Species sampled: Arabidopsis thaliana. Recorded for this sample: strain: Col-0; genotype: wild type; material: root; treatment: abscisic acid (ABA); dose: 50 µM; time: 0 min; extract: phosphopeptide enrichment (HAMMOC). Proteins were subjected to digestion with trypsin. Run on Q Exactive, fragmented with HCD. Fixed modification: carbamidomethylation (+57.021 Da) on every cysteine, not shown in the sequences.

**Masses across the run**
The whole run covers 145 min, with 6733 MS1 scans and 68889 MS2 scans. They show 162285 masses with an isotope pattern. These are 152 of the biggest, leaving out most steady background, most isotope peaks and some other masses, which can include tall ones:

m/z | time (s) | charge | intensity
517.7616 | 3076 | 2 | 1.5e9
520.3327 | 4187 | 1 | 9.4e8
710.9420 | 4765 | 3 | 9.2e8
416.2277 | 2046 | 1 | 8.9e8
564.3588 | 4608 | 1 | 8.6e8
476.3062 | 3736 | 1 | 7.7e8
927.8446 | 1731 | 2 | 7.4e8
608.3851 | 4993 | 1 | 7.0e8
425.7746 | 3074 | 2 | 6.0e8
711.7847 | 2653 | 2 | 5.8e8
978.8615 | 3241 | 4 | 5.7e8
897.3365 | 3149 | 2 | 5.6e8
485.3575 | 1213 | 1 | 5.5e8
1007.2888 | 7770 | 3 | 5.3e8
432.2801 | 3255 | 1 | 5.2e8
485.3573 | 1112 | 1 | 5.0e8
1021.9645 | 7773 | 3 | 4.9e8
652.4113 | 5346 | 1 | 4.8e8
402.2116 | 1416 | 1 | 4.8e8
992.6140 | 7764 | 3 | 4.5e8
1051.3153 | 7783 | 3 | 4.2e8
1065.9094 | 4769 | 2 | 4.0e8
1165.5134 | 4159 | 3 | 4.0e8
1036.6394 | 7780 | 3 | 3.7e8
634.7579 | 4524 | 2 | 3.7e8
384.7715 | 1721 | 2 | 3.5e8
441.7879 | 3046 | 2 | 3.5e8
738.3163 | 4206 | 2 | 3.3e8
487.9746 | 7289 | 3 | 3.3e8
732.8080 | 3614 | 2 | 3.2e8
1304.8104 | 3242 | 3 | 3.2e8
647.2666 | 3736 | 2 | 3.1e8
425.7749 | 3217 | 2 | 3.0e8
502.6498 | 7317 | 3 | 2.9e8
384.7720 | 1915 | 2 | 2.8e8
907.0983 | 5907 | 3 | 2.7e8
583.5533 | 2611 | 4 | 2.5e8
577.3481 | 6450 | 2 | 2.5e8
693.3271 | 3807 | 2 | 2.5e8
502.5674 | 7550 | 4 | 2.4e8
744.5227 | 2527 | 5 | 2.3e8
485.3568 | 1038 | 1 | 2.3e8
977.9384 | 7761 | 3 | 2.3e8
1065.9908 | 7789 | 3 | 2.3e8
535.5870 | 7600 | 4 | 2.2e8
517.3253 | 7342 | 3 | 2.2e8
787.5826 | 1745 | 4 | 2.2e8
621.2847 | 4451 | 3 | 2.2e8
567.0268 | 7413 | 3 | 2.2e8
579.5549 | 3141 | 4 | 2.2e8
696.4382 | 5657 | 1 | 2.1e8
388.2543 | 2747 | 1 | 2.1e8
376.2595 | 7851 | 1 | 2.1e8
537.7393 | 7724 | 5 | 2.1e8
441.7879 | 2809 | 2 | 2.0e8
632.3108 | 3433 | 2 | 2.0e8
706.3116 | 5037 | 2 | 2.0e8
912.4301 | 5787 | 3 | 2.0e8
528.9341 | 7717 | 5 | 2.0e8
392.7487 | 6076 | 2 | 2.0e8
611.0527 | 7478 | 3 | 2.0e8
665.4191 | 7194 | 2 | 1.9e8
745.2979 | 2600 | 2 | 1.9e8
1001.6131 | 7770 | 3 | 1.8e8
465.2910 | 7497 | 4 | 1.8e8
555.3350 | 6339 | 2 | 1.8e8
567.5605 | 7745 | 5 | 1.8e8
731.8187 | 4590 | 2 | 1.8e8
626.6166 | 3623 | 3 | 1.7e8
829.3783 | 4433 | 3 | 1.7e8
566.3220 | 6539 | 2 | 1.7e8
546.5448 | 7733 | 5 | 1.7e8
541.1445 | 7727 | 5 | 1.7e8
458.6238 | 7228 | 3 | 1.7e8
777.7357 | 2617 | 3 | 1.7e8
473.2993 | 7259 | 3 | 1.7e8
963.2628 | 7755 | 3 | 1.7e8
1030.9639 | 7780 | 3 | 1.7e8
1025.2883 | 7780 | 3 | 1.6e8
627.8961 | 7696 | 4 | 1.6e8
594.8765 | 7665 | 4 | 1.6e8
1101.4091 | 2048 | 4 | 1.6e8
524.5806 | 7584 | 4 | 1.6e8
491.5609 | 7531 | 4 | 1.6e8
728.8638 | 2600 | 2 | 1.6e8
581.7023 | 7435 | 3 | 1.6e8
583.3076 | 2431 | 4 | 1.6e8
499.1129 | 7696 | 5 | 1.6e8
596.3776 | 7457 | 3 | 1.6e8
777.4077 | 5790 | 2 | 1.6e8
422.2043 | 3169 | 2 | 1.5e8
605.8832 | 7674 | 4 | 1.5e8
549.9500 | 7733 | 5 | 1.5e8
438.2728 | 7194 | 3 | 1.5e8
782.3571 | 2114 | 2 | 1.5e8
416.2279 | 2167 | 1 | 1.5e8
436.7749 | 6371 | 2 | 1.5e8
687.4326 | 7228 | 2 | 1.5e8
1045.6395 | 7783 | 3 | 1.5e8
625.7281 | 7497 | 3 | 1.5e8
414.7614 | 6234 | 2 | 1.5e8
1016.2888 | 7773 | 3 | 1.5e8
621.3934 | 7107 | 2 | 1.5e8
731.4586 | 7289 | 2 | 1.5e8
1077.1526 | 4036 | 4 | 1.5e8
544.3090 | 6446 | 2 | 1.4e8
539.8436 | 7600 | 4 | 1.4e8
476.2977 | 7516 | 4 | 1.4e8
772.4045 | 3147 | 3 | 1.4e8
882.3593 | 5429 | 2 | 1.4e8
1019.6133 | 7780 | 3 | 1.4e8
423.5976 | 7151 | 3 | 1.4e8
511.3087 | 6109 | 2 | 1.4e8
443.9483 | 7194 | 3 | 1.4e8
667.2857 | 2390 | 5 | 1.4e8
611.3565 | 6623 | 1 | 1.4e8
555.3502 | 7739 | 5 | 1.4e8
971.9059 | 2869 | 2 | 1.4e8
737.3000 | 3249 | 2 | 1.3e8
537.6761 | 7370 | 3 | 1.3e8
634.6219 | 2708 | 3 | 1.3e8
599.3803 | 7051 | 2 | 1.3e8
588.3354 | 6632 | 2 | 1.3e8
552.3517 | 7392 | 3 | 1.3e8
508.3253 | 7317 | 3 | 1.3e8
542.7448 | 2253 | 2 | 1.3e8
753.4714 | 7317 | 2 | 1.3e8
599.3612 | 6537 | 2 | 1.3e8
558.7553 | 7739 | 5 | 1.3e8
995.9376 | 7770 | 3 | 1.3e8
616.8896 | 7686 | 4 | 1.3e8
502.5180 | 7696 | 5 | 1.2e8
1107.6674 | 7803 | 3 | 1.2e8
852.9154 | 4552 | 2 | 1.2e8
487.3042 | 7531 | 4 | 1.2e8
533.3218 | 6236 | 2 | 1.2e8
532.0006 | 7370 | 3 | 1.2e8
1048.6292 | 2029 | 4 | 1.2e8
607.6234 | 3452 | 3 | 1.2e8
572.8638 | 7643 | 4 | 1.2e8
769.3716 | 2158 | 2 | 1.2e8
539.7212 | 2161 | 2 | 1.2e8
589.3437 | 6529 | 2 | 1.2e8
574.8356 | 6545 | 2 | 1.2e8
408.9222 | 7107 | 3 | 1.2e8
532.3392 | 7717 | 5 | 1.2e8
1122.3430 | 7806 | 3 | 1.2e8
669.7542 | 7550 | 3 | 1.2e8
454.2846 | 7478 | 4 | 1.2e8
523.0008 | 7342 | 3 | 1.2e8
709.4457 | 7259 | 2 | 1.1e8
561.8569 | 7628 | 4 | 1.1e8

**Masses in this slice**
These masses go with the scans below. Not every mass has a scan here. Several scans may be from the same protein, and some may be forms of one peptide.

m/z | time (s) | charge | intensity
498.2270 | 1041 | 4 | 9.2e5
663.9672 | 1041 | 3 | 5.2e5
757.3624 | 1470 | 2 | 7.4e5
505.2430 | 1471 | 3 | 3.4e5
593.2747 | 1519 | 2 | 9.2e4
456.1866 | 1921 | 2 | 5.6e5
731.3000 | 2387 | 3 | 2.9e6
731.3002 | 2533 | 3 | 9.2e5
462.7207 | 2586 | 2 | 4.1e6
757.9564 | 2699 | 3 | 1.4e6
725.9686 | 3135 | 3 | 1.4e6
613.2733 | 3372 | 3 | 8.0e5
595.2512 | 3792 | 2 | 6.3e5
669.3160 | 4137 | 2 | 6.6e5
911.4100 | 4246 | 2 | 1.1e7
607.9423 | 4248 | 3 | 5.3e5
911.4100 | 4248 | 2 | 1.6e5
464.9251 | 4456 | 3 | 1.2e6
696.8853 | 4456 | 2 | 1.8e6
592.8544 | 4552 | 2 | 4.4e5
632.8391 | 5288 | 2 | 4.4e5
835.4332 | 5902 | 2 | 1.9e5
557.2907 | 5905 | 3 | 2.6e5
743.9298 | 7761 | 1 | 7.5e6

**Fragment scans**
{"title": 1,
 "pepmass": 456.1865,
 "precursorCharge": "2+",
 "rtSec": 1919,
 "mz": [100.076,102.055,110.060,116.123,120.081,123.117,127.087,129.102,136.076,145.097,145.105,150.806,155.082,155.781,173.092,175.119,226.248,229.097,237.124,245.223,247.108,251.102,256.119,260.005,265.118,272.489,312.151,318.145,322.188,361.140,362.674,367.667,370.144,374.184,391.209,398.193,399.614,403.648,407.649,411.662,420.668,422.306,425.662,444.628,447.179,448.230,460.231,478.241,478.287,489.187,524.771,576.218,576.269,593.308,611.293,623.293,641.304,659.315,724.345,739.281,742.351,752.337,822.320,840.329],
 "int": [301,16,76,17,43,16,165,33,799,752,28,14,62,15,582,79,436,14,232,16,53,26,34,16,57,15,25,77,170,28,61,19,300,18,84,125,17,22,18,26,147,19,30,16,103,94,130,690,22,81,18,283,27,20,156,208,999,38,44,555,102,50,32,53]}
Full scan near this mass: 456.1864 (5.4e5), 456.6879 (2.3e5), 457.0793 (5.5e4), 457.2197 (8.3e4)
Match: ATYSS[+79.9663]FR
Confidence: very strong, 98%
Protein: Exocyst complex component SEC5A (SEC5A, Q8S3U9)
Peak annotations: 175.119 y1, 322.188 y2, 489.187 y3, 576.218 y4, 739.281 y5, 370.144 y5²⁺, 840.329 y6, 420.668 y6²⁺, 173.092 b2, 391.209 y3-H3PO4, 478.241 y4-H3PO4, 641.304 y5-H3PO4, 361.140 y5-H2O²⁺, 742.351 y6-H3PO4, 822.320 y6-H2O, 411.662 y6-H2O²⁺, 155.082 b2-H2O, 318.145 b3-H2O, 145.097 a2, 447.179 prec-H2O²⁺, 237.124 TY-CO internal, 247.108 TY-H2O internal, 251.102 YS internal, 265.118 TY internal, 120.081 Imm-F, 136.076 Imm-Y

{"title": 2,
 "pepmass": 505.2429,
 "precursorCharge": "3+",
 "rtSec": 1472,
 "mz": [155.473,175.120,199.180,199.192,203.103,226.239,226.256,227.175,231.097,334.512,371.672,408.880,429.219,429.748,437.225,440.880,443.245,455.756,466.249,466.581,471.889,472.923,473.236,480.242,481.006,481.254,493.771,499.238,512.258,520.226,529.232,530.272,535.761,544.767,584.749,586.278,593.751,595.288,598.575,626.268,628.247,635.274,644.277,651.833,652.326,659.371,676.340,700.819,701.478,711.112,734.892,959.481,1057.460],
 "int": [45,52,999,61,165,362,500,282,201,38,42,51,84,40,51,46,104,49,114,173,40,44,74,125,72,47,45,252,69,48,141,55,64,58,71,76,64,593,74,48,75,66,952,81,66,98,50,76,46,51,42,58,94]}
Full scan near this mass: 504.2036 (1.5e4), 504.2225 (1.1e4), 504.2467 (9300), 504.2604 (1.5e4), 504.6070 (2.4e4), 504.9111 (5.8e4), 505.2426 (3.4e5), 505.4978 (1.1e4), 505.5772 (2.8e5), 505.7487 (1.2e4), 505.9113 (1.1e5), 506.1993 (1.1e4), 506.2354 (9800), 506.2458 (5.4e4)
Match: LITESSGS[+79.9663]PSKAEK
Confidence: weak, 50%
Alternatives: LITESS[+79.9663]GSPSKAEK - very weak, 20%; LITES[+79.9663]SGSPSKAEK - very weak, 15%
Protein: Exocyst complex component SEC5A (SEC5A, Q8S3U9)
Peak annotations under the best match: 659.371 y6, 1057.460 y10, 529.232 y10²⁺, 593.751 y11²⁺, 644.277 y12²⁺, 700.819 y13²⁺, 227.175 b2, 959.481 y10-H3PO4, 480.242 y10-H3PO4²⁺, 520.226 y10-H2O²⁺, 544.767 y11-H3PO4²⁺, 584.749 y11-H2O²⁺, 595.288 y12-H3PO4²⁺, 635.274 y12-H2O²⁺, 651.833 y13-H3PO4²⁺, 199.180 a2, 499.238 prec-H2O³⁺, 203.103 TE-CO internal, 231.097 TE internal

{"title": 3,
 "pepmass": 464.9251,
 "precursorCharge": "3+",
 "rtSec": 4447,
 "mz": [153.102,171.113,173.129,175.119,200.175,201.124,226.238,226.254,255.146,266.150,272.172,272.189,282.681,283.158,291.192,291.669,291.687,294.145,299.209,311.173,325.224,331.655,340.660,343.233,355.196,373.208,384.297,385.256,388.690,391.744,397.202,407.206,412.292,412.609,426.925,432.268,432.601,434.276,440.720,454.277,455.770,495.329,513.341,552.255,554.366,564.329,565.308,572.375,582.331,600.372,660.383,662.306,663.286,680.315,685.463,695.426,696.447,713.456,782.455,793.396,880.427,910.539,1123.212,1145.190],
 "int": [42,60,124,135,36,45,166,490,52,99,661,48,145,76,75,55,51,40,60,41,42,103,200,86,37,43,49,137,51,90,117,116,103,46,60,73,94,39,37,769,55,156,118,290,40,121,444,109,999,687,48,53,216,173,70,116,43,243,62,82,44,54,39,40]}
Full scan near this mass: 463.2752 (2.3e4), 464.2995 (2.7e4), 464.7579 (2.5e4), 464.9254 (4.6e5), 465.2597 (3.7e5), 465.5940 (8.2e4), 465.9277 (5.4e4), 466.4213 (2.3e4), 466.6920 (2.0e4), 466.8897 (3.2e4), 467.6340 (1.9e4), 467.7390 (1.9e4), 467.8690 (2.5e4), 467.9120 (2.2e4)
Match: KVALTSLQS[+79.9663]LPR
Confidence: very strong, 99%
Protein: Exocyst complex component SEC5A (SEC5A, Q8S3U9)
Peak annotations: 175.119 y1, 272.172 y2, 385.256 y3, 552.255 y4, 680.315 y5, 340.660 y5²⁺, 793.396 y6, 397.202 y6²⁺, 880.427 y7, 440.720 y7²⁺, 299.209 b3, 412.292 b4, 513.341 b5, 600.372 b6, 713.456 b7, 255.146 y2-NH3, 454.277 y4-H3PO4, 582.331 y5-H3PO4, 662.306 y5-H2O, 663.286 y5-NH3, 291.669 y5-H3PO4²⁺, 331.655 y5-H2O²⁺, 695.426 y6-H3PO4, 388.690 y6-NH3²⁺, 782.455 y7-H3PO4, 495.329 b5-H2O, 291.687 b6-H2O²⁺, 910.539 b9-H3PO4, 455.770 b9-H3PO4²⁺, 200.175 a2, 384.297 a4, 572.375 a6, 685.463 a7, 432.268 prec-H3PO4³⁺, 171.113 VA internal, 173.129 SL-CO internal, 201.124 SL internal, 373.208 ALTS internal, 432.601 prec-H3PO4³⁺+i

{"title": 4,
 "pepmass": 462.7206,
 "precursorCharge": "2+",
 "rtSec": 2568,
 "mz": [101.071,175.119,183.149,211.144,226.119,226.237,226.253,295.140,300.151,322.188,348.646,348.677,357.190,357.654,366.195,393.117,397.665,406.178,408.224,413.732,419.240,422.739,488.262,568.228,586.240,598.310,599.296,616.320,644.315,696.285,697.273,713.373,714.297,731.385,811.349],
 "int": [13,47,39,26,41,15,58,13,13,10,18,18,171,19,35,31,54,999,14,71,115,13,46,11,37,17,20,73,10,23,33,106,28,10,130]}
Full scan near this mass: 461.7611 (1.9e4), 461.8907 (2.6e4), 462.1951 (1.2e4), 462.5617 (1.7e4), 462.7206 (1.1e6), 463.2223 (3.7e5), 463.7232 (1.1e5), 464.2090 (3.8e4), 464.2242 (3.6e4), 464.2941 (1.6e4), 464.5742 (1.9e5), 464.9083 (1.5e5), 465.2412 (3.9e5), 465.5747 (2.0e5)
Match: IPQS[+79.9663]PFR
Confidence: very strong, 99%
Protein: Calmodulin-binding receptor-like cytoplasmic kinase 3 (CRCK3, Q9ASQ5)
Peak annotations: 175.119 y1, 322.188 y2, 419.240 y3, 586.240 y4, 714.297 y5, 357.654 y5²⁺, 811.349 y6, 406.178 y6²⁺, 211.144 b2, 488.262 y4-H3PO4, 568.228 y4-H2O, 616.320 y5-H3PO4, 696.285 y5-H2O, 697.273 y5-NH3, 348.646 y5-H2O²⁺, 713.373 y6-H3PO4, 357.190 y6-H3PO4²⁺, 397.665 y6-NH3²⁺, 408.224 b4-H3PO4, 183.149 a2, 413.732 prec-H3PO4²⁺, 226.119 PQ internal, 393.117 PQS[+79.9663] internal, 101.071 Imm-Q

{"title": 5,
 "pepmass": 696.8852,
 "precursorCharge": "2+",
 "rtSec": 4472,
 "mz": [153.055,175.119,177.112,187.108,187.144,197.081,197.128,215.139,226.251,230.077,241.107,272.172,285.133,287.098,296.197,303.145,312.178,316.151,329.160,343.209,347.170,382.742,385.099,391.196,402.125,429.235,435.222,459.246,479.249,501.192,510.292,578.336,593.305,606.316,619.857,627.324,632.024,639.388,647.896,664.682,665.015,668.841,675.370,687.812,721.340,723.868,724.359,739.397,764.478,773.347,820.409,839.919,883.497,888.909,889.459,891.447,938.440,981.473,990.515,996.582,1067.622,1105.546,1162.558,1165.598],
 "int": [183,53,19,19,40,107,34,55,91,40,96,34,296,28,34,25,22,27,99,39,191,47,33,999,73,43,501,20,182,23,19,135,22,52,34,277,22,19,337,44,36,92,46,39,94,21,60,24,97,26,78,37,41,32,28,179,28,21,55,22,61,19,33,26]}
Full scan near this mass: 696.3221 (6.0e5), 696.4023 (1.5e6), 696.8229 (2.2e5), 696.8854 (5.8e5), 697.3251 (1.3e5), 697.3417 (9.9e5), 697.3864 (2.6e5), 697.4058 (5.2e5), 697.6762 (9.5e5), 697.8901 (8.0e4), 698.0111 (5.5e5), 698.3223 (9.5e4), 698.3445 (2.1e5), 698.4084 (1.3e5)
Match: KVALT[+79.9663]SLQSLPR
Confidence: weak, 60%
Alternatives: KVALTS[+79.9663]LQSLPR - very weak, 15%; KVALTSLQS[+79.9663]LPR - very weak, 15%
Protein: Exocyst complex component SEC5A (SEC5A, Q8S3U9)
Peak annotations under the best match: 175.119 y1, 272.172 y2, 981.473 y8, 1165.598 y10, 593.305 b5, 883.497 y8-H3PO4, 996.582 y9-H3PO4, 1067.622 y10-H3PO4, 990.515 b9-H2O, 647.896 prec-H3PO4²⁺

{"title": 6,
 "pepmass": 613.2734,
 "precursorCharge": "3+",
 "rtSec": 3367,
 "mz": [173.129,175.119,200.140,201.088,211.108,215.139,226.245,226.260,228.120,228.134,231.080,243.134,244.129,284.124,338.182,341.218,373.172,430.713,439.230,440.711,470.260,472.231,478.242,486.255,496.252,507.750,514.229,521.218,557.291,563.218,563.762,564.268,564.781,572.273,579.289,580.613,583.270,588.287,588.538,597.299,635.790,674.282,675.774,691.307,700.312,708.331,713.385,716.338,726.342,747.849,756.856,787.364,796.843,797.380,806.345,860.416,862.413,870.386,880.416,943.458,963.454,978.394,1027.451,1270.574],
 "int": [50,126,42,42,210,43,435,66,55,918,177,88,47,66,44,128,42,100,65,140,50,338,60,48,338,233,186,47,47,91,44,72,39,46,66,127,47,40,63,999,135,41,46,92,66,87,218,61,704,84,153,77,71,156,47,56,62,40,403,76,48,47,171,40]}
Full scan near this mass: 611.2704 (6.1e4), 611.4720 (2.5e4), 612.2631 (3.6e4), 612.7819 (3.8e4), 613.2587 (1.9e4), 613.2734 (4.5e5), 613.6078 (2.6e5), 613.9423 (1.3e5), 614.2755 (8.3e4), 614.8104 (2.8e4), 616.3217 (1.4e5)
Match: VQIESGVM[+15.9949]T[+79.9663]AETGTYR
Confidence: very strong, 99%
Protein: Serine/threonine-protein kinase STY8 (STY8, O22558)
Peak annotations: 175.119 y1, 338.182 y2, 439.230 y3, 496.252 y4, 597.299 y5, 726.342 y6, 797.380 y7, 978.394 y8, 563.218 y9²⁺, 228.134 b2, 341.218 b3, 470.260 b4, 557.291 b5, 713.385 b7, 860.416 b8, 478.242 y4-H2O, 579.289 y5-H2O, 708.331 y6-H2O, 880.416 y8-H3PO4, 440.711 y8-H3PO4²⁺, 1027.451 y9-H3PO4, 514.229 y9-H3PO4²⁺, 563.762 y10-H3PO4²⁺, 1270.574 y12-H3PO4, 635.790 y12-H3PO4²⁺, 675.774 y12-H2O²⁺, 700.312 y13-H3PO4²⁺, 756.856 y14-H3PO4²⁺, 796.843 y14-H2O²⁺, 211.108 b2-NH3, 943.458 b9-H3PO4, 200.140 a2, 580.613 prec-H3PO4³⁺, 201.088 AE internal, 215.139 IE-CO internal, 243.134 IE internal, 244.129 SGV internal, 373.172 ESGV internal

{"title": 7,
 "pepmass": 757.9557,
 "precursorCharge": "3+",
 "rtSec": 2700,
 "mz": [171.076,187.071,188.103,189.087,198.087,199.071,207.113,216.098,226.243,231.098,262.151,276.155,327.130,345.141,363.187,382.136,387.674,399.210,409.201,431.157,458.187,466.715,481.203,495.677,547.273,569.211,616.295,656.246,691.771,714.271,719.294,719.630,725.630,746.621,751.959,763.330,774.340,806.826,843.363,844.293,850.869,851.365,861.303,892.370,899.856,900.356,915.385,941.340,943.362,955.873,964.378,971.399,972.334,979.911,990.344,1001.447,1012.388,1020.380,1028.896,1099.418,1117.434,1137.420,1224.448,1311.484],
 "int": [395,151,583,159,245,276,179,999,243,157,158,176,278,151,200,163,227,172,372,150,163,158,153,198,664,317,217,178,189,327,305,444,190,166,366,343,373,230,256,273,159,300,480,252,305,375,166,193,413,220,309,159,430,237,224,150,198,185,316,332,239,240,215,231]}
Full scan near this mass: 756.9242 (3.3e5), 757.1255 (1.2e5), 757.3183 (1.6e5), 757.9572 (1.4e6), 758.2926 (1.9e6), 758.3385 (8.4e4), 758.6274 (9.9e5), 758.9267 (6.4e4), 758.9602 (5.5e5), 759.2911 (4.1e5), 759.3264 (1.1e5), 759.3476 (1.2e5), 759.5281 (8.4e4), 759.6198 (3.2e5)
Match: ES[+79.9663]NSVHQVSSFEM[+15.9949]S[+79.9663]PSSEK
Confidence: weak, 50%
Alternatives: ESNS[+79.9663]VHQVSSFEM[+15.9949]S[+79.9663]PSSEK - weak, 45%
Protein: Calmodulin-binding receptor-like cytoplasmic kinase 3 (CRCK3, Q9ASQ5)
Peak annotations under the best match: 276.155 y2, 363.187 y3, 547.273 y5, 714.271 y6, 861.303 y7, 431.157 y7²⁺, 990.344 y8, 495.677 y8²⁺, 1137.420 y9, 569.211 y9²⁺, 1224.448 y10, 1311.484 y11, 656.246 y11²⁺, 616.295 y6-H3PO4, 763.330 y7-H3PO4, 892.370 y8-H3PO4, 972.334 y8-H2O, 199.071 b2-H3PO4, 844.293 b7-H2O, 943.362 b8-H2O, 1117.434 b10-H2O, 751.959 prec-H2O³⁺

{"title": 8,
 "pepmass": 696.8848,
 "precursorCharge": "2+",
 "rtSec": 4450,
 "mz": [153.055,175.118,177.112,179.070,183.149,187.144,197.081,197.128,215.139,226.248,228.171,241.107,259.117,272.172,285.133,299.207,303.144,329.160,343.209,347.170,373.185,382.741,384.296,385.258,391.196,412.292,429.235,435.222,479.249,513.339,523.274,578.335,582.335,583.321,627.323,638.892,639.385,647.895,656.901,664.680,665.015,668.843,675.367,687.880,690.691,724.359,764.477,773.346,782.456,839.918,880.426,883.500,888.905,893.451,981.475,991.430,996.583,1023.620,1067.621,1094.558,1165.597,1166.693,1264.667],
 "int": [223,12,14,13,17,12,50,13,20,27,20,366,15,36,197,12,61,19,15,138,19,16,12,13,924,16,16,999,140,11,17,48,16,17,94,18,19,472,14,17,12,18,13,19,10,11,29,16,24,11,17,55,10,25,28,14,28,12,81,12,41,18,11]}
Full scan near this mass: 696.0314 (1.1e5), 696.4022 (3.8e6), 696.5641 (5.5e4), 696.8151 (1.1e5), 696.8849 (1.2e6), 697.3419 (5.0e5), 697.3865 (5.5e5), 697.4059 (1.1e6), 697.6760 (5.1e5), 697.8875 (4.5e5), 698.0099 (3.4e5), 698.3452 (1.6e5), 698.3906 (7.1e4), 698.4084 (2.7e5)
Same neutral mass as scan 3, at another charge and at about the same time. A modification may sit on another residue here, which would move the fragments between the two sites. Recurring here: that scan's b3, b4, b5, y1, y2, y3 and y7.
Match: KVALTS[+79.9663]LQSLPR
Confidence: moderate, 75%
Alternatives: KVALTSLQS[+79.9663]LPR - very weak, 20%
Protein: Exocyst complex component SEC5A (SEC5A, Q8S3U9)
Peak annotations under the best match: 175.118 y1, 272.172 y2, 385.258 y3, 880.426 y7, 981.475 y8, 1094.558 y9, 1165.597 y10, 1264.667 y11, 228.171 b2, 299.207 b3, 412.292 b4, 513.339 b5, 582.335 y5-H2O, 583.321 y5-NH3, 782.456 y7-H3PO4, 883.500 y8-H3PO4, 996.583 y9-H3PO4, 1067.621 y10-H3PO4, 1166.693 y11-H3PO4, 1023.620 b10-H3PO4, 384.296 a4, 647.895 prec-H3PO4²⁺, 687.880 prec-H2O²⁺

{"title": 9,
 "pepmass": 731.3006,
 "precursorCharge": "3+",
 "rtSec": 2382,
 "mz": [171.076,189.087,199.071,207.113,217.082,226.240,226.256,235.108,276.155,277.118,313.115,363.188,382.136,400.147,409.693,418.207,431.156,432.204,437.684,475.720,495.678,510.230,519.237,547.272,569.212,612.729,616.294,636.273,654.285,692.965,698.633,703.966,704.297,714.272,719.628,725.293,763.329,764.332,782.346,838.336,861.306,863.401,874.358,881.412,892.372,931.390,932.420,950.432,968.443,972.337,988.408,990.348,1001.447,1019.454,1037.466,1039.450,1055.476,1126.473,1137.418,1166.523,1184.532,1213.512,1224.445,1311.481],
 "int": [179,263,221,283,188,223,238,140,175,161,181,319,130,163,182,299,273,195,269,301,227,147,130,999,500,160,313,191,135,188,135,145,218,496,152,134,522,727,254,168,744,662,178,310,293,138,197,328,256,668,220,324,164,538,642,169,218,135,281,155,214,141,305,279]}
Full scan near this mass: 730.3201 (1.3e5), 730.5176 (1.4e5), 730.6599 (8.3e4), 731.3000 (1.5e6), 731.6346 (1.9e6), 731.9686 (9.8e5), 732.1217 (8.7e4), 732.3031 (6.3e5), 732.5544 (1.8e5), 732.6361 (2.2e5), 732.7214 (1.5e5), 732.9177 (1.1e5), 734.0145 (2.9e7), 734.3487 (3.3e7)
Match: ESNSVHQVSSFEM[+15.9949]S[+79.9663]PSSEK
Confidence: strong, 95%
Protein: Calmodulin-binding receptor-like cytoplasmic kinase 3 (CRCK3, Q9ASQ5)
Peak annotations: 276.155 y2, 363.188 y3, 547.272 y5, 714.272 y6, 861.306 y7, 431.156 y7²⁺, 990.348 y8, 495.678 y8²⁺, 1137.418 y9, 569.212 y9²⁺, 1224.445 y10, 612.729 y10²⁺, 1311.481 y11, 838.336 y14²⁺, 931.390 y16²⁺, 988.408 y17²⁺, 217.082 b2, 654.285 b6, 782.346 b7, 881.412 b8, 968.443 b9, 1055.476 b10, 432.204 y4-H2O, 616.294 y6-H3PO4, 763.329 y7-H3PO4, 892.372 y8-H3PO4, 972.337 y8-H2O, 1039.450 y9-H3PO4, 1126.473 y10-H3PO4, 1213.512 y11-H3PO4, 199.071 b2-H2O, 313.115 b3-H2O, 400.147 b4-H2O, 636.273 b6-H2O, 764.332 b7-H2O, 863.401 b8-H2O, 950.432 b9-H2O, 475.720 b9-H2O²⁺, 1037.466 b10-H2O, 519.237 b10-H2O²⁺, 1184.532 b11-H2O, 189.087 a2, 725.293 prec-H2O³⁺, 207.113 SF-CO internal, 235.108 SF internal, 277.118 FE internal

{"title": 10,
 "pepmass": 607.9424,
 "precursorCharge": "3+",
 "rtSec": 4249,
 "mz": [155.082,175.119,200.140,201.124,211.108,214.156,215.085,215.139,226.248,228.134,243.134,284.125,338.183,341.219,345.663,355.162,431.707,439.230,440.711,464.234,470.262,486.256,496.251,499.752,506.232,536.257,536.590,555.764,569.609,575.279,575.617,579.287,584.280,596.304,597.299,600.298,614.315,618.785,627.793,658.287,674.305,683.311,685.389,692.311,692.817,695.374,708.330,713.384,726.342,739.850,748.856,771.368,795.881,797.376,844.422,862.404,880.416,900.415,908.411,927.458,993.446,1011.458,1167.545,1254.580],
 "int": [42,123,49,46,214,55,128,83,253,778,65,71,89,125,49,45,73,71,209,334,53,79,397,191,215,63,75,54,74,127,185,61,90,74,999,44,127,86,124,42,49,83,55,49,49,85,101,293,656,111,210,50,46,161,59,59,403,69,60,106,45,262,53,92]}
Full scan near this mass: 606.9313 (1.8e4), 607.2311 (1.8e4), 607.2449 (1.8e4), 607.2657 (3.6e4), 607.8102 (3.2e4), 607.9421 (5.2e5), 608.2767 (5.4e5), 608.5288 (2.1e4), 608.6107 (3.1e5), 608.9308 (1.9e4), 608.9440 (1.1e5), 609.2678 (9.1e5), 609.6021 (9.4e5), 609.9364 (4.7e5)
Relative to scan 6, this peptide measures about 15.99 Da lighter. Shared peaks include that scan's b7, y1, y2, y3, y4, y5, y6 and y7. Moved by the same mass: that scan's b8 to 844.422.
Match: VQIESGVMT[+79.9663]AETGTYR
Confidence: very strong, 99%
Protein: Serine/threonine-protein kinase STY8 (STY8, O22558)
Peak annotations: 175.119 y1, 338.183 y2, 439.230 y3, 496.251 y4, 597.299 y5, 726.342 y6, 797.376 y7, 228.134 b2, 341.219 b3, 470.262 b4, 614.315 b6, 713.384 b7, 844.422 b8, 579.287 y5-H2O, 708.330 y6-H2O, 355.162 y6-NH3²⁺, 880.416 y8-H3PO4, 440.711 y8-H3PO4²⁺, 1011.458 y9-H3PO4, 506.232 y9-H3PO4²⁺, 555.764 y10-H3PO4²⁺, 1167.545 y11-H3PO4, 584.280 y11-H3PO4²⁺, 1254.580 y12-H3PO4, 627.793 y12-H3PO4²⁺, 692.311 y13-H3PO4²⁺, 748.856 y14-H3PO4²⁺, 211.108 b2-NH3, 596.304 b6-H2O, 695.374 b7-H2O, 927.458 b9-H3PO4, 200.140 a2, 685.389 a7, 575.279 prec-H3PO4³⁺, 215.139 IE-CO internal, 243.134 IE internal, 575.617 prec-H3PO4³⁺+i, 692.817 y13-H3PO4²⁺+i

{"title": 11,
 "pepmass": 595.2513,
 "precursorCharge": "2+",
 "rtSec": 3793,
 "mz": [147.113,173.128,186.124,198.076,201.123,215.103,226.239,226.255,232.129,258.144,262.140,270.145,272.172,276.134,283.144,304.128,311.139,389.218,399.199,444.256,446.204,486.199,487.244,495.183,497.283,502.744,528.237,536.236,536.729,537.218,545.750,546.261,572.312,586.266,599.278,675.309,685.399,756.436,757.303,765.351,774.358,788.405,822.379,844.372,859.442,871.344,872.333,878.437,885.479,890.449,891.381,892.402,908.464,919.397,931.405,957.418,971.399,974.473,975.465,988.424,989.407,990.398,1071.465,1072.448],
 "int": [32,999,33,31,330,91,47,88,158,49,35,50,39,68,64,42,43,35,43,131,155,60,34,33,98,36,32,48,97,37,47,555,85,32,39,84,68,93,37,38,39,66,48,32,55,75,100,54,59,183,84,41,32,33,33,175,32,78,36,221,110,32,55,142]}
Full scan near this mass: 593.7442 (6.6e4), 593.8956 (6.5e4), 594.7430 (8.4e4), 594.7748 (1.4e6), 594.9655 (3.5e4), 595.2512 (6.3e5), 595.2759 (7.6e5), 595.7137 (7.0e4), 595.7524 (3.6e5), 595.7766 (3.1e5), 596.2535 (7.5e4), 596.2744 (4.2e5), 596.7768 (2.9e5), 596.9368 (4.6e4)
Match: SIS[+79.9663]FFEHDK
Confidence: very strong, 99%
Protein: Serine/threonine-protein kinase STY8 (STY8, O22558)
Peak annotations: 147.113 y1, 262.140 y2, 399.199 y3, 528.237 y4, 675.309 y5, 822.379 y6, 201.123 b2, 446.204 y7-H3PO4²⁺, 502.744 y8-H3PO4²⁺, 270.145 b3-H3PO4, 173.128 a2, 546.261 prec-H3PO4²⁺

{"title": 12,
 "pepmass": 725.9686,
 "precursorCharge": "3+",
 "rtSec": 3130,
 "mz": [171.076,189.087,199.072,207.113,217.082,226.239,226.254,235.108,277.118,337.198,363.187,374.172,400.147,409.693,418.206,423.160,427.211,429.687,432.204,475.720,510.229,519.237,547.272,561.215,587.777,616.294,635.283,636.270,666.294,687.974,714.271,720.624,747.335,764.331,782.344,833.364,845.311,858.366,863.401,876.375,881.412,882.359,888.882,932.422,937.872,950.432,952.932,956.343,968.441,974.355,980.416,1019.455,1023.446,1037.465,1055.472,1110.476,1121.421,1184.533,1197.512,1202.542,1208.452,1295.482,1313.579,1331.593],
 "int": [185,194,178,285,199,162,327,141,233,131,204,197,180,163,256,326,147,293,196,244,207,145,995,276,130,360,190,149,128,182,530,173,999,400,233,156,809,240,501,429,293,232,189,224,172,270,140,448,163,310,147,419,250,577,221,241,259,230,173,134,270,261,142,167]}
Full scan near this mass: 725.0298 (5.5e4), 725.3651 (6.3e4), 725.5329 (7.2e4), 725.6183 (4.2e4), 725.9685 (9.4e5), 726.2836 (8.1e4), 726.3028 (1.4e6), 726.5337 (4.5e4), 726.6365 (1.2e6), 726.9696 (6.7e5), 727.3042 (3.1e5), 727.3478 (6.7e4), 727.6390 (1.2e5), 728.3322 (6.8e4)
Relative to scan 9, the neutral mass is about 16.00 Da lighter. The peaks in common include scan 9's b2, b7, b8, b9, b10, y3, y5 and y6. Shifted by that mass, divided by the ion's charge: scan 9's y7 to 845.311, y7²⁺ to 423.160, y8 to 974.355, y9 to 1121.421, y9²⁺ to 561.215.
Match: ESNSVHQVSSFEMS[+79.9663]PSSEK
Confidence: strong, 95%
Protein: Calmodulin-binding receptor-like cytoplasmic kinase 3 (CRCK3, Q9ASQ5)
Peak annotations: 363.187 y3, 547.272 y5, 714.271 y6, 845.311 y7, 423.160 y7²⁺, 974.355 y8, 1121.421 y9, 561.215 y9²⁺, 1208.452 y10, 1295.482 y11, 980.416 y17²⁺, 217.082 b2, 782.344 b7, 881.412 b8, 968.441 b9, 1055.472 b10, 1202.542 b11, 1331.593 b12, 666.294 b12²⁺, 616.294 y6-H3PO4, 747.335 y7-H3PO4, 374.172 y7-H3PO4²⁺, 876.375 y8-H3PO4, 956.343 y8-H2O, 1023.446 y9-H3PO4, 1110.476 y10-H3PO4, 1197.512 y11-H3PO4, 199.072 b2-H2O, 400.147 b4-H2O, 636.270 b6-H2O, 764.331 b7-H2O, 863.401 b8-H2O, 950.432 b9-H2O, 475.720 b9-H2O²⁺, 1037.465 b10-H2O, 519.237 b10-H2O²⁺, 1184.533 b11-H2O, 1313.579 b12-H2O, 858.366 b16-H3PO4²⁺, 189.087 a2, 207.113 SF-CO internal, 235.108 SF internal, 277.118 FE internal

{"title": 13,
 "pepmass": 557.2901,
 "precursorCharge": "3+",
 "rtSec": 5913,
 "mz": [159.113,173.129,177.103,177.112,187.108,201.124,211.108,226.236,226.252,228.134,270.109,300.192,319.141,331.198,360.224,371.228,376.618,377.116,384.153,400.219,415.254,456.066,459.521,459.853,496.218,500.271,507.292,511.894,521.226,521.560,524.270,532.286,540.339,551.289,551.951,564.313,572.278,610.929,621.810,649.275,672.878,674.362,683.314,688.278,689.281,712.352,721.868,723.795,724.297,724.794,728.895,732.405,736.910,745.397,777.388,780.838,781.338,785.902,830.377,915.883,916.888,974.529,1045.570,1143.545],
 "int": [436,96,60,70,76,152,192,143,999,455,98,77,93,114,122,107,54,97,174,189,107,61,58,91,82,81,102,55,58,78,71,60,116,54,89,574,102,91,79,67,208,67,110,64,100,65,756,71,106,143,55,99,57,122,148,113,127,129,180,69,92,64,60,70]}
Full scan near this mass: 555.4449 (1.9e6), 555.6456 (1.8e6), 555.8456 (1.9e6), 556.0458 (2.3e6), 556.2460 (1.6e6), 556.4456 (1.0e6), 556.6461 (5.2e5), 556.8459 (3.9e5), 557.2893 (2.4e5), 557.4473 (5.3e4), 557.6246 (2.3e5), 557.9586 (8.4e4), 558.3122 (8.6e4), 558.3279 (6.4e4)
Match: VQSIVAEIFGKS[+79.9663]PSK
Confidence: strong, 95%
Protein: Heat shock 70 kDa protein 10, mitochondrial (HSP70-10, Q9LDZ0)
Peak annotations: 331.198 y3, 683.314 y6, 830.377 y7, 1143.545 y10, 572.278 y10²⁺, 621.810 y11²⁺, 721.868 y13²⁺, 785.902 y14²⁺, 524.270 y14³⁺, 228.134 b2, 400.219 y4-H3PO4, 732.405 y7-H3PO4, 974.529 y9-H3PO4, 1045.570 y10-H3PO4, 672.878 y13-H3PO4²⁺, 736.910 y14-H3PO4²⁺, 777.388 y14-NH3²⁺, 211.108 b2-NH3, 551.289 prec-H2O³⁺, 300.192 SIV internal, 371.228 SIVA internal

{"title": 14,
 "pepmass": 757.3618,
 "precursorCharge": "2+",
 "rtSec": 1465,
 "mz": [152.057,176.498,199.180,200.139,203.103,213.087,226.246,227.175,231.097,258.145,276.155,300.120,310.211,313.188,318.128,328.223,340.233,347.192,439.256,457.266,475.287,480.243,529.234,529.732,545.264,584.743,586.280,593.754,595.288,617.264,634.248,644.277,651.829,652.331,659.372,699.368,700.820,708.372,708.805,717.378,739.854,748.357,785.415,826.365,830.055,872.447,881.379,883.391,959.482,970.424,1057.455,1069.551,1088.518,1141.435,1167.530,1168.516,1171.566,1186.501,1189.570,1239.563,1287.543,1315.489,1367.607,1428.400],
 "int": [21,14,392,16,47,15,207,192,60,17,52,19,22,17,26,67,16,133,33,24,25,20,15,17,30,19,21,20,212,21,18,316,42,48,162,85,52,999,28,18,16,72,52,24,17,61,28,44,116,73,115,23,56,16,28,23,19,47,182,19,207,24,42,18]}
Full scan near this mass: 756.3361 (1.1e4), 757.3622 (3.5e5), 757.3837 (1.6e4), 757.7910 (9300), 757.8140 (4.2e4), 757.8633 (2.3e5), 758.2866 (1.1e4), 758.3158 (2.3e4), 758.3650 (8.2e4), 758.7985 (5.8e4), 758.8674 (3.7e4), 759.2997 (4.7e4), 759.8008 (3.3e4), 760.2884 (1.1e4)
Match: LITESSGS[+79.9663]PSKAEK
Confidence: very strong, 99%
Protein: Exocyst complex component SEC5A (SEC5A, Q8S3U9)
Peak annotations: 276.155 y2, 347.192 y3, 475.287 y4, 659.372 y6, 826.365 y7, 883.391 y8, 970.424 y9, 1057.455 y10, 529.234 y10²⁺, 1186.501 y11, 593.754 y11²⁺, 1287.543 y12, 644.277 y12²⁺, 700.820 y13²⁺, 227.175 b2, 328.223 b3, 457.266 b4, 1167.530 b11, 1367.607 b13, 258.145 y2-H2O, 785.415 y8-H3PO4, 872.447 y9-H3PO4, 959.482 y10-H3PO4, 480.243 y10-H3PO4²⁺, 1088.518 y11-H3PO4, 584.743 y11-H2O²⁺, 1189.570 y12-H3PO4, 595.288 y12-H3PO4²⁺, 651.829 y13-H3PO4²⁺, 310.211 b3-H2O, 439.256 b4-H2O, 1069.551 b11-H3PO4, 199.180 a2, 708.372 prec-H3PO4²⁺, 748.357 prec-H2O²⁺, 200.139 KA internal, 203.103 TE-CO internal, 213.087 TE-H2O internal, 231.097 TE internal, 300.120 TES-H2O internal, 313.188 PSK internal, 318.128 TES internal, 529.732 y10²⁺+i, 652.331 y13-H3PO4²⁺+i

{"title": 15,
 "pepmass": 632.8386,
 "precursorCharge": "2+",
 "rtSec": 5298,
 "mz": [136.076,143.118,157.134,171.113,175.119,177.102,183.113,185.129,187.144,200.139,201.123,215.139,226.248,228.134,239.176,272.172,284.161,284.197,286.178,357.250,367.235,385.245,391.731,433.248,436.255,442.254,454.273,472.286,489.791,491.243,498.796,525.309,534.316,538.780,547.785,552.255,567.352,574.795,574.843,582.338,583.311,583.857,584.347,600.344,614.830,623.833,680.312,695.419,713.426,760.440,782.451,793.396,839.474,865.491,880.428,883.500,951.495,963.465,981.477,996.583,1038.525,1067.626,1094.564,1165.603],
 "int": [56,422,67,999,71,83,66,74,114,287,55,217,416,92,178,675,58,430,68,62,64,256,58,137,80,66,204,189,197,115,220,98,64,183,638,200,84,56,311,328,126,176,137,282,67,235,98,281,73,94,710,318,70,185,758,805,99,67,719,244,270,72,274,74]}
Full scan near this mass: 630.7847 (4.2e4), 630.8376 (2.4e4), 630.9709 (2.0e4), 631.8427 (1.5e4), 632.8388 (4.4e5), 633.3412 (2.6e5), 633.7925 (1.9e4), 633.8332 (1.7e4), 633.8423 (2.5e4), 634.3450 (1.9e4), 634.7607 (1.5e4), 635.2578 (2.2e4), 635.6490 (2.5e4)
Against scan 3, the neutral mass is about 128.09 Da lighter. Shared peaks include scan 3's y1, y2, y4, y5 and y6. Shifted by that mass: that scan's b3 to 171.113 (b2 here), b4 to 284.197 (b3 here), b5 to 385.245 (b4 here).
Match: VALTSLQS[+79.9663]LPR
Confidence: very strong, 99%
Protein: Exocyst complex component SEC5A (SEC5A, Q8S3U9)
Peak annotations: 175.119 y1, 272.172 y2, 552.255 y4, 680.312 y5, 793.396 y6, 981.477 y8, 491.243 y8²⁺, 1094.564 y9, 547.785 y9²⁺, 1165.603 y10, 171.113 b2, 284.197 b3, 385.245 b4, 713.426 b7, 582.338 y5-H3PO4, 391.731 y7-H3PO4²⁺, 883.500 y8-H3PO4, 963.465 y8-H2O, 442.254 y8-H3PO4²⁺, 996.583 y9-H3PO4, 498.796 y9-H3PO4²⁺, 538.780 y9-H2O²⁺, 1067.626 y10-H3PO4, 534.316 y10-H3PO4²⁺, 574.795 y10-NH3²⁺, 367.235 b4-H2O, 567.352 b6-H2O, 143.118 a2, 357.250 a4, 623.833 prec-H2O²⁺, 157.134 AL-CO internal, 183.113 SL-H2O internal, 185.129 AL internal, 187.144 LT-CO internal, 201.123 SL internal, 215.139 LT internal, 286.178 ALT internal

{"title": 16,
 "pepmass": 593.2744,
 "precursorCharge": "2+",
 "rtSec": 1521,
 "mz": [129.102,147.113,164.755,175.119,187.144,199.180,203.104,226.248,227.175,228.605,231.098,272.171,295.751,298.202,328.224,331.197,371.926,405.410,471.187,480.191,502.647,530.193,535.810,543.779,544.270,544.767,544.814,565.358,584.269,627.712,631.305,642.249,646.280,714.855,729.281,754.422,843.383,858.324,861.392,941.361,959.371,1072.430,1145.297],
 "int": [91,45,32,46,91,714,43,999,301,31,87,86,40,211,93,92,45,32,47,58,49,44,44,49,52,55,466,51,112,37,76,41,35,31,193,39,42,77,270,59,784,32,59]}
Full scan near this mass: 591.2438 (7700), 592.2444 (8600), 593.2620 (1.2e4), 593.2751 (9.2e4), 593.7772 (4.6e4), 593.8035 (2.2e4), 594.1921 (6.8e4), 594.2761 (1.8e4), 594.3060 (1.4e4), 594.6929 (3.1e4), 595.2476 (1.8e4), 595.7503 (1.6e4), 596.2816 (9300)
Against scan 14, this peptide measures about 328.17 Da lighter. The peaks in common include scan 14's b2 and b3. Shifted by that mass: that scan's y4 to 147.113 (y1 here), y6 to 331.197 (y3 here), y9 to 642.249 (y6 here), y10 to 729.281 (y7 here), y11 to 858.324 (y8 here).
Match: LITESSGS[+79.9663]PSK
Confidence: moderate, 80%
Alternatives: LITESS[+79.9663]GSPSK - very weak, 20%
Protein: Exocyst complex component SEC5A (SEC5A, Q8S3U9)
Peak annotations under the best match: 147.113 y1, 331.197 y3, 642.249 y6, 729.281 y7, 858.324 y8, 959.371 y9, 480.191 y9²⁺, 227.175 b2, 328.224 b3, 129.102 y1-H2O, 544.270 y6-H3PO4, 631.305 y7-H3PO4, 861.392 y9-H3PO4, 941.361 y9-H2O, 471.187 y9-H2O²⁺, 199.180 a2, 584.269 prec-H2O²⁺, 203.104 TE-CO internal, 231.098 TE internal

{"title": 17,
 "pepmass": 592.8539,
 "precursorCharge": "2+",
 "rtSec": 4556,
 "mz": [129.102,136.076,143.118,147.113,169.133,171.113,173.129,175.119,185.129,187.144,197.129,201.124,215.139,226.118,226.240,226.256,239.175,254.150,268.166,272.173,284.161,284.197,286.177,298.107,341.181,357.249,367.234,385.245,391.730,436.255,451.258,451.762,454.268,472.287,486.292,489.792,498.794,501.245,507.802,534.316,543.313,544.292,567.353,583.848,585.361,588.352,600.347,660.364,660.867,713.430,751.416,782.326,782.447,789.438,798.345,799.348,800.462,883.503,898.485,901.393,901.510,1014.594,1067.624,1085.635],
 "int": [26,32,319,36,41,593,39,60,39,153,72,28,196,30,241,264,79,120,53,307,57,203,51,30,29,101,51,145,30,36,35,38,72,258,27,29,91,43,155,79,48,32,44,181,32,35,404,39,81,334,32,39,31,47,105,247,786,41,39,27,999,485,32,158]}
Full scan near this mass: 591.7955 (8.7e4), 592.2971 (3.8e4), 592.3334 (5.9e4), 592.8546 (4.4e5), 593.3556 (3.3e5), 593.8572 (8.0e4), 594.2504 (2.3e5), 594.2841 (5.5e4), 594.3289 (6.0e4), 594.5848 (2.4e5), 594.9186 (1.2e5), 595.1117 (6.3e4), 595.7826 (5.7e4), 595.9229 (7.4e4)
Against scan 15, this peptide measures about 79.97 Da lighter. Shared peaks include scan 15's b2, b3, b4, y1 and y2. Shifted by that mass, divided by the ion's charge: scan 15's y4 to 472.287, y5 to 600.347, y8 to 901.510, y8²⁺ to 451.258, y9 to 1014.594.
Match: VALTSLQSLPR
Confidence: very strong, 99%
Protein: Exocyst complex component SEC5A (SEC5A, Q8S3U9)
Peak annotations: 175.119 y1, 272.173 y2, 472.287 y4, 600.347 y5, 901.510 y8, 451.258 y8²⁺, 1014.594 y9, 507.802 y9²⁺, 1085.635 y10, 171.113 b2, 284.197 b3, 385.245 b4, 585.361 b6, 391.730 y7-H2O²⁺, 883.503 y8-H2O, 498.794 y9-H2O²⁺, 1067.624 y10-H2O, 534.316 y10-H2O²⁺, 367.234 b4-H2O, 454.268 b5-H2O, 567.353 b6-H2O, 782.447 b8-H2O, 143.118 a2, 357.249 a4, 583.848 prec-H2O²⁺, 173.129 SL-CO internal, 185.129 AL internal, 187.144 LT-CO internal, 197.129 LT-H2O internal, 201.124 SL internal, 215.139 LT internal, 268.166 ALT-H2O internal, 286.177 ALT internal, 451.762 y8²⁺+i

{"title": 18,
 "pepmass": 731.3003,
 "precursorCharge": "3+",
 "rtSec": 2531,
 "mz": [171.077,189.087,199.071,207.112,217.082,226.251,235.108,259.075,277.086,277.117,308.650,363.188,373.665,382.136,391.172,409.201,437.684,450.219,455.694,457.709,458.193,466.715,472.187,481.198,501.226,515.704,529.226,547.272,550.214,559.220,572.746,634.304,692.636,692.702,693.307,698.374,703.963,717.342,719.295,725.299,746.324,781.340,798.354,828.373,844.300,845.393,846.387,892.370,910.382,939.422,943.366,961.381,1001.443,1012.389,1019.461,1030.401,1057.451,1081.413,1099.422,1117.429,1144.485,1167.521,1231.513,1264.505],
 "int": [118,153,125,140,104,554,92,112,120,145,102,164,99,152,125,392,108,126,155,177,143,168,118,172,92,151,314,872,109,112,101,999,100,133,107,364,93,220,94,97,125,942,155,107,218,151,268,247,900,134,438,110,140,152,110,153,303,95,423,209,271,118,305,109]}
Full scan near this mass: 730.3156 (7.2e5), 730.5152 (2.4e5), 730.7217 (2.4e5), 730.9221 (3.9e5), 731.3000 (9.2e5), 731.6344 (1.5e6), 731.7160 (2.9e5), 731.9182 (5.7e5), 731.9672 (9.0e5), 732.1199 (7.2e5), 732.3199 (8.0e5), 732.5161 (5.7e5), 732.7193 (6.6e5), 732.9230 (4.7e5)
Same precursor as scan 9, but 2 min later. A modification may sit on another residue here, which would move the fragments between the two sites. Shared peaks include scan 9's b2, y3 and y5.
Match: ESNS[+79.9663]VHQVSSFEM[+15.9949]SPSSEK
Confidence: strong, 95%
Protein: Calmodulin-binding receptor-like cytoplasmic kinase 3 (CRCK3, Q9ASQ5)
Peak annotations: 363.188 y3, 450.219 y4, 547.272 y5, 634.304 y6, 781.340 y7, 391.172 y7²⁺, 910.382 y8, 455.694 y8²⁺, 1057.451 y9, 529.226 y9²⁺, 1144.485 y10, 572.746 y10²⁺, 1231.513 y11, 798.354 y14²⁺, 217.082 b2, 961.381 b8, 308.650 y6-H2O²⁺, 717.342 y7-CH4SO, 846.387 y8-CH4SO, 892.370 y8-H2O, 1167.521 y11-CH4SO, 939.422 y17-H3PO4²⁺, 199.071 b2-H2O, 844.300 b7-H2O, 943.366 b8-H2O, 472.187 b8-H2O²⁺, 1030.401 b9-H2O, 515.704 b9-H2O²⁺, 1117.429 b10-H2O, 559.220 b10-H2O²⁺, 1264.505 b11-H2O, 189.087 a2, 725.299 prec-H2O³⁺, 207.112 SF-CO internal, 235.108 SF internal, 259.075 EM[+15.9949]-H2O internal, 277.086 EM[+15.9949] internal, 277.117 FE internal

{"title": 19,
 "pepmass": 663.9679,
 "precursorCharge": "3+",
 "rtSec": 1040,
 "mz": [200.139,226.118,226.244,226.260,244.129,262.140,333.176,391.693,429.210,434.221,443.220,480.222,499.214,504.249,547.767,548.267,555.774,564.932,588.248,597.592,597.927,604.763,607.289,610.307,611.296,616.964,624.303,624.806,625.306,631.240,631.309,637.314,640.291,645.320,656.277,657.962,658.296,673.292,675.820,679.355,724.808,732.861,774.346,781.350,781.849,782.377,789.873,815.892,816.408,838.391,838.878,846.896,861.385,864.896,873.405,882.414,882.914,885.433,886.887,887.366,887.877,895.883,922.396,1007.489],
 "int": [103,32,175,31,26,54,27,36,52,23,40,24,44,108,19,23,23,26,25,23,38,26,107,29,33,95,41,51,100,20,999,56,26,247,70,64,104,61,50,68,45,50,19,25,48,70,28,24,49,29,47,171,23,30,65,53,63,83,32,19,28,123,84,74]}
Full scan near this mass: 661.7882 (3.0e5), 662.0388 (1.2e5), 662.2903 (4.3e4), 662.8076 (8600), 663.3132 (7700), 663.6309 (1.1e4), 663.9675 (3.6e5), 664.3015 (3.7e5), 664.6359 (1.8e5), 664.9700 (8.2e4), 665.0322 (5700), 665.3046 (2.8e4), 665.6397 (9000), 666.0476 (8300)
Match: AKNDLHHS[+79.9663]PQHPNTADK
Confidence: very strong, 99%
Protein: Cullin-4 (CUL4, Q8LGH4)
Peak annotations: 262.140 y2, 333.176 y3, 434.221 y4, 548.267 y5, 645.320 y6, 782.377 y7, 391.693 y7²⁺, 1007.489 y9, 504.249 y9²⁺, 656.277 y11²⁺, 724.808 y12²⁺, 781.350 y13²⁺, 895.883 y15²⁺, 597.592 y15³⁺, 640.291 y16³⁺, 200.139 b2, 429.210 b4, 679.355 b6, 816.408 b7, 604.763 b10²⁺, 673.292 b11²⁺, 922.396 b16²⁺, 244.129 y2-H2O, 607.289 y11-H3PO4²⁺, 675.820 y12-H3PO4²⁺, 789.873 y14-H3PO4²⁺, 846.896 y15-H3PO4²⁺, 886.887 y15-H2O²⁺, 887.366 y15-NH3²⁺, 885.433 b8-H3PO4, 443.220 b8-H3PO4²⁺, 555.774 b10-H3PO4²⁺, 624.303 b11-H3PO4²⁺, 815.892 b15-H3PO4²⁺, 873.405 b16-H3PO4²⁺, 631.309 prec-H3PO4³⁺, 657.962 prec-H2O³⁺, 658.296 prec-NH3³⁺, 226.118 PQ internal, 480.222 NDLH internal, 499.214 PNTAD internal, 597.927 y15³⁺+i, 624.806 b11-H3PO4²⁺+i, 781.849 y13²⁺+i

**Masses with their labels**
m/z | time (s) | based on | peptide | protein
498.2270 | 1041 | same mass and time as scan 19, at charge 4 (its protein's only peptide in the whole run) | AKNDLHHS[+79.9663]PQHPNTADK | CUL4 (rests on one peptide)
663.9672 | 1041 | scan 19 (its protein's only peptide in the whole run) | AKNDLHHS[+79.9663]PQHPNTADK | CUL4 (rests on one peptide)
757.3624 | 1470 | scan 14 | LITESSGS[+79.9663]PSKAEK | SEC5A
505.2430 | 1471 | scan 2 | LITESSGS[+79.9663]PSKAEK (site uncertain) | SEC5A
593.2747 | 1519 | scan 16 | LITESSGS[+79.9663]PSK (site uncertain) | SEC5A
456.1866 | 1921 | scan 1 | ATYSS[+79.9663]FR | SEC5A
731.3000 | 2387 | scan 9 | ESNSVHQVSSFEM[+15.9949]S[+79.9663]PSSEK | CRCK3
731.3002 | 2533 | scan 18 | ESNS[+79.9663]VHQVSSFEM[+15.9949]SPSSEK | CRCK3
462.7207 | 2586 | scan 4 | IPQS[+79.9663]PFR | CRCK3
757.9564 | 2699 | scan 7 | ES[+79.9663]NSVHQVSSFEM[+15.9949]S[+79.9663]PSSEK (site uncertain) | CRCK3
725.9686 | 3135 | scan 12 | ESNSVHQVSSFEMS[+79.9663]PSSEK | CRCK3
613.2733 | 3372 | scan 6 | VQIESGVM[+15.9949]T[+79.9663]AETGTYR | STY8
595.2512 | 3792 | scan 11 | SIS[+79.9663]FFEHDK | STY8
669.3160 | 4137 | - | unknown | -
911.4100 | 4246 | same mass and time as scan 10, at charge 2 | VQIESGVMT[+79.9663]AETGTYR | STY8
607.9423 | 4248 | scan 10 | VQIESGVMT[+79.9663]AETGTYR | STY8
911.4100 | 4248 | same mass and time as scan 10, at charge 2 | VQIESGVMT[+79.9663]AETGTYR | STY8
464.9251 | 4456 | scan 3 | KVALTSLQS[+79.9663]LPR | SEC5A
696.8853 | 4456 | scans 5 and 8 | KVALTS[+79.9663]LQSLPR (site uncertain) | SEC5A
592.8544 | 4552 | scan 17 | VALTSLQSLPR | SEC5A
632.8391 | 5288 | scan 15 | VALTSLQS[+79.9663]LPR | SEC5A
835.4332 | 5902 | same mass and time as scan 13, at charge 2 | VQSIVAEIFGKS[+79.9663]PSK | HSP70-10
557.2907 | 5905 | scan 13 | VQSIVAEIFGKS[+79.9663]PSK | HSP70-10
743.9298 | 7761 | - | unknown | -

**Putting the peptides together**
- Scans 1, 2, 3, 5, 8, 14, 15, 16 and 17: 5 peptides of Exocyst complex component SEC5A (SEC5A, Q8S3U9). These scans cover residues 172-183, 203-216 and 1057-1063 of its 1090 residues.
- Scans 4, 7, 9, 12 and 18: 2 peptides of Calmodulin-binding receptor-like cytoplasmic kinase 3 (CRCK3, Q9ASQ5). These scans cover residues 159-184 of its 510 residues.
- Scans 6, 10 and 11: 2 peptides of Serine/threonine-protein kinase STY8 (STY8, O22558). These scans cover residues 251-259 and 431-446 of its 546 residues.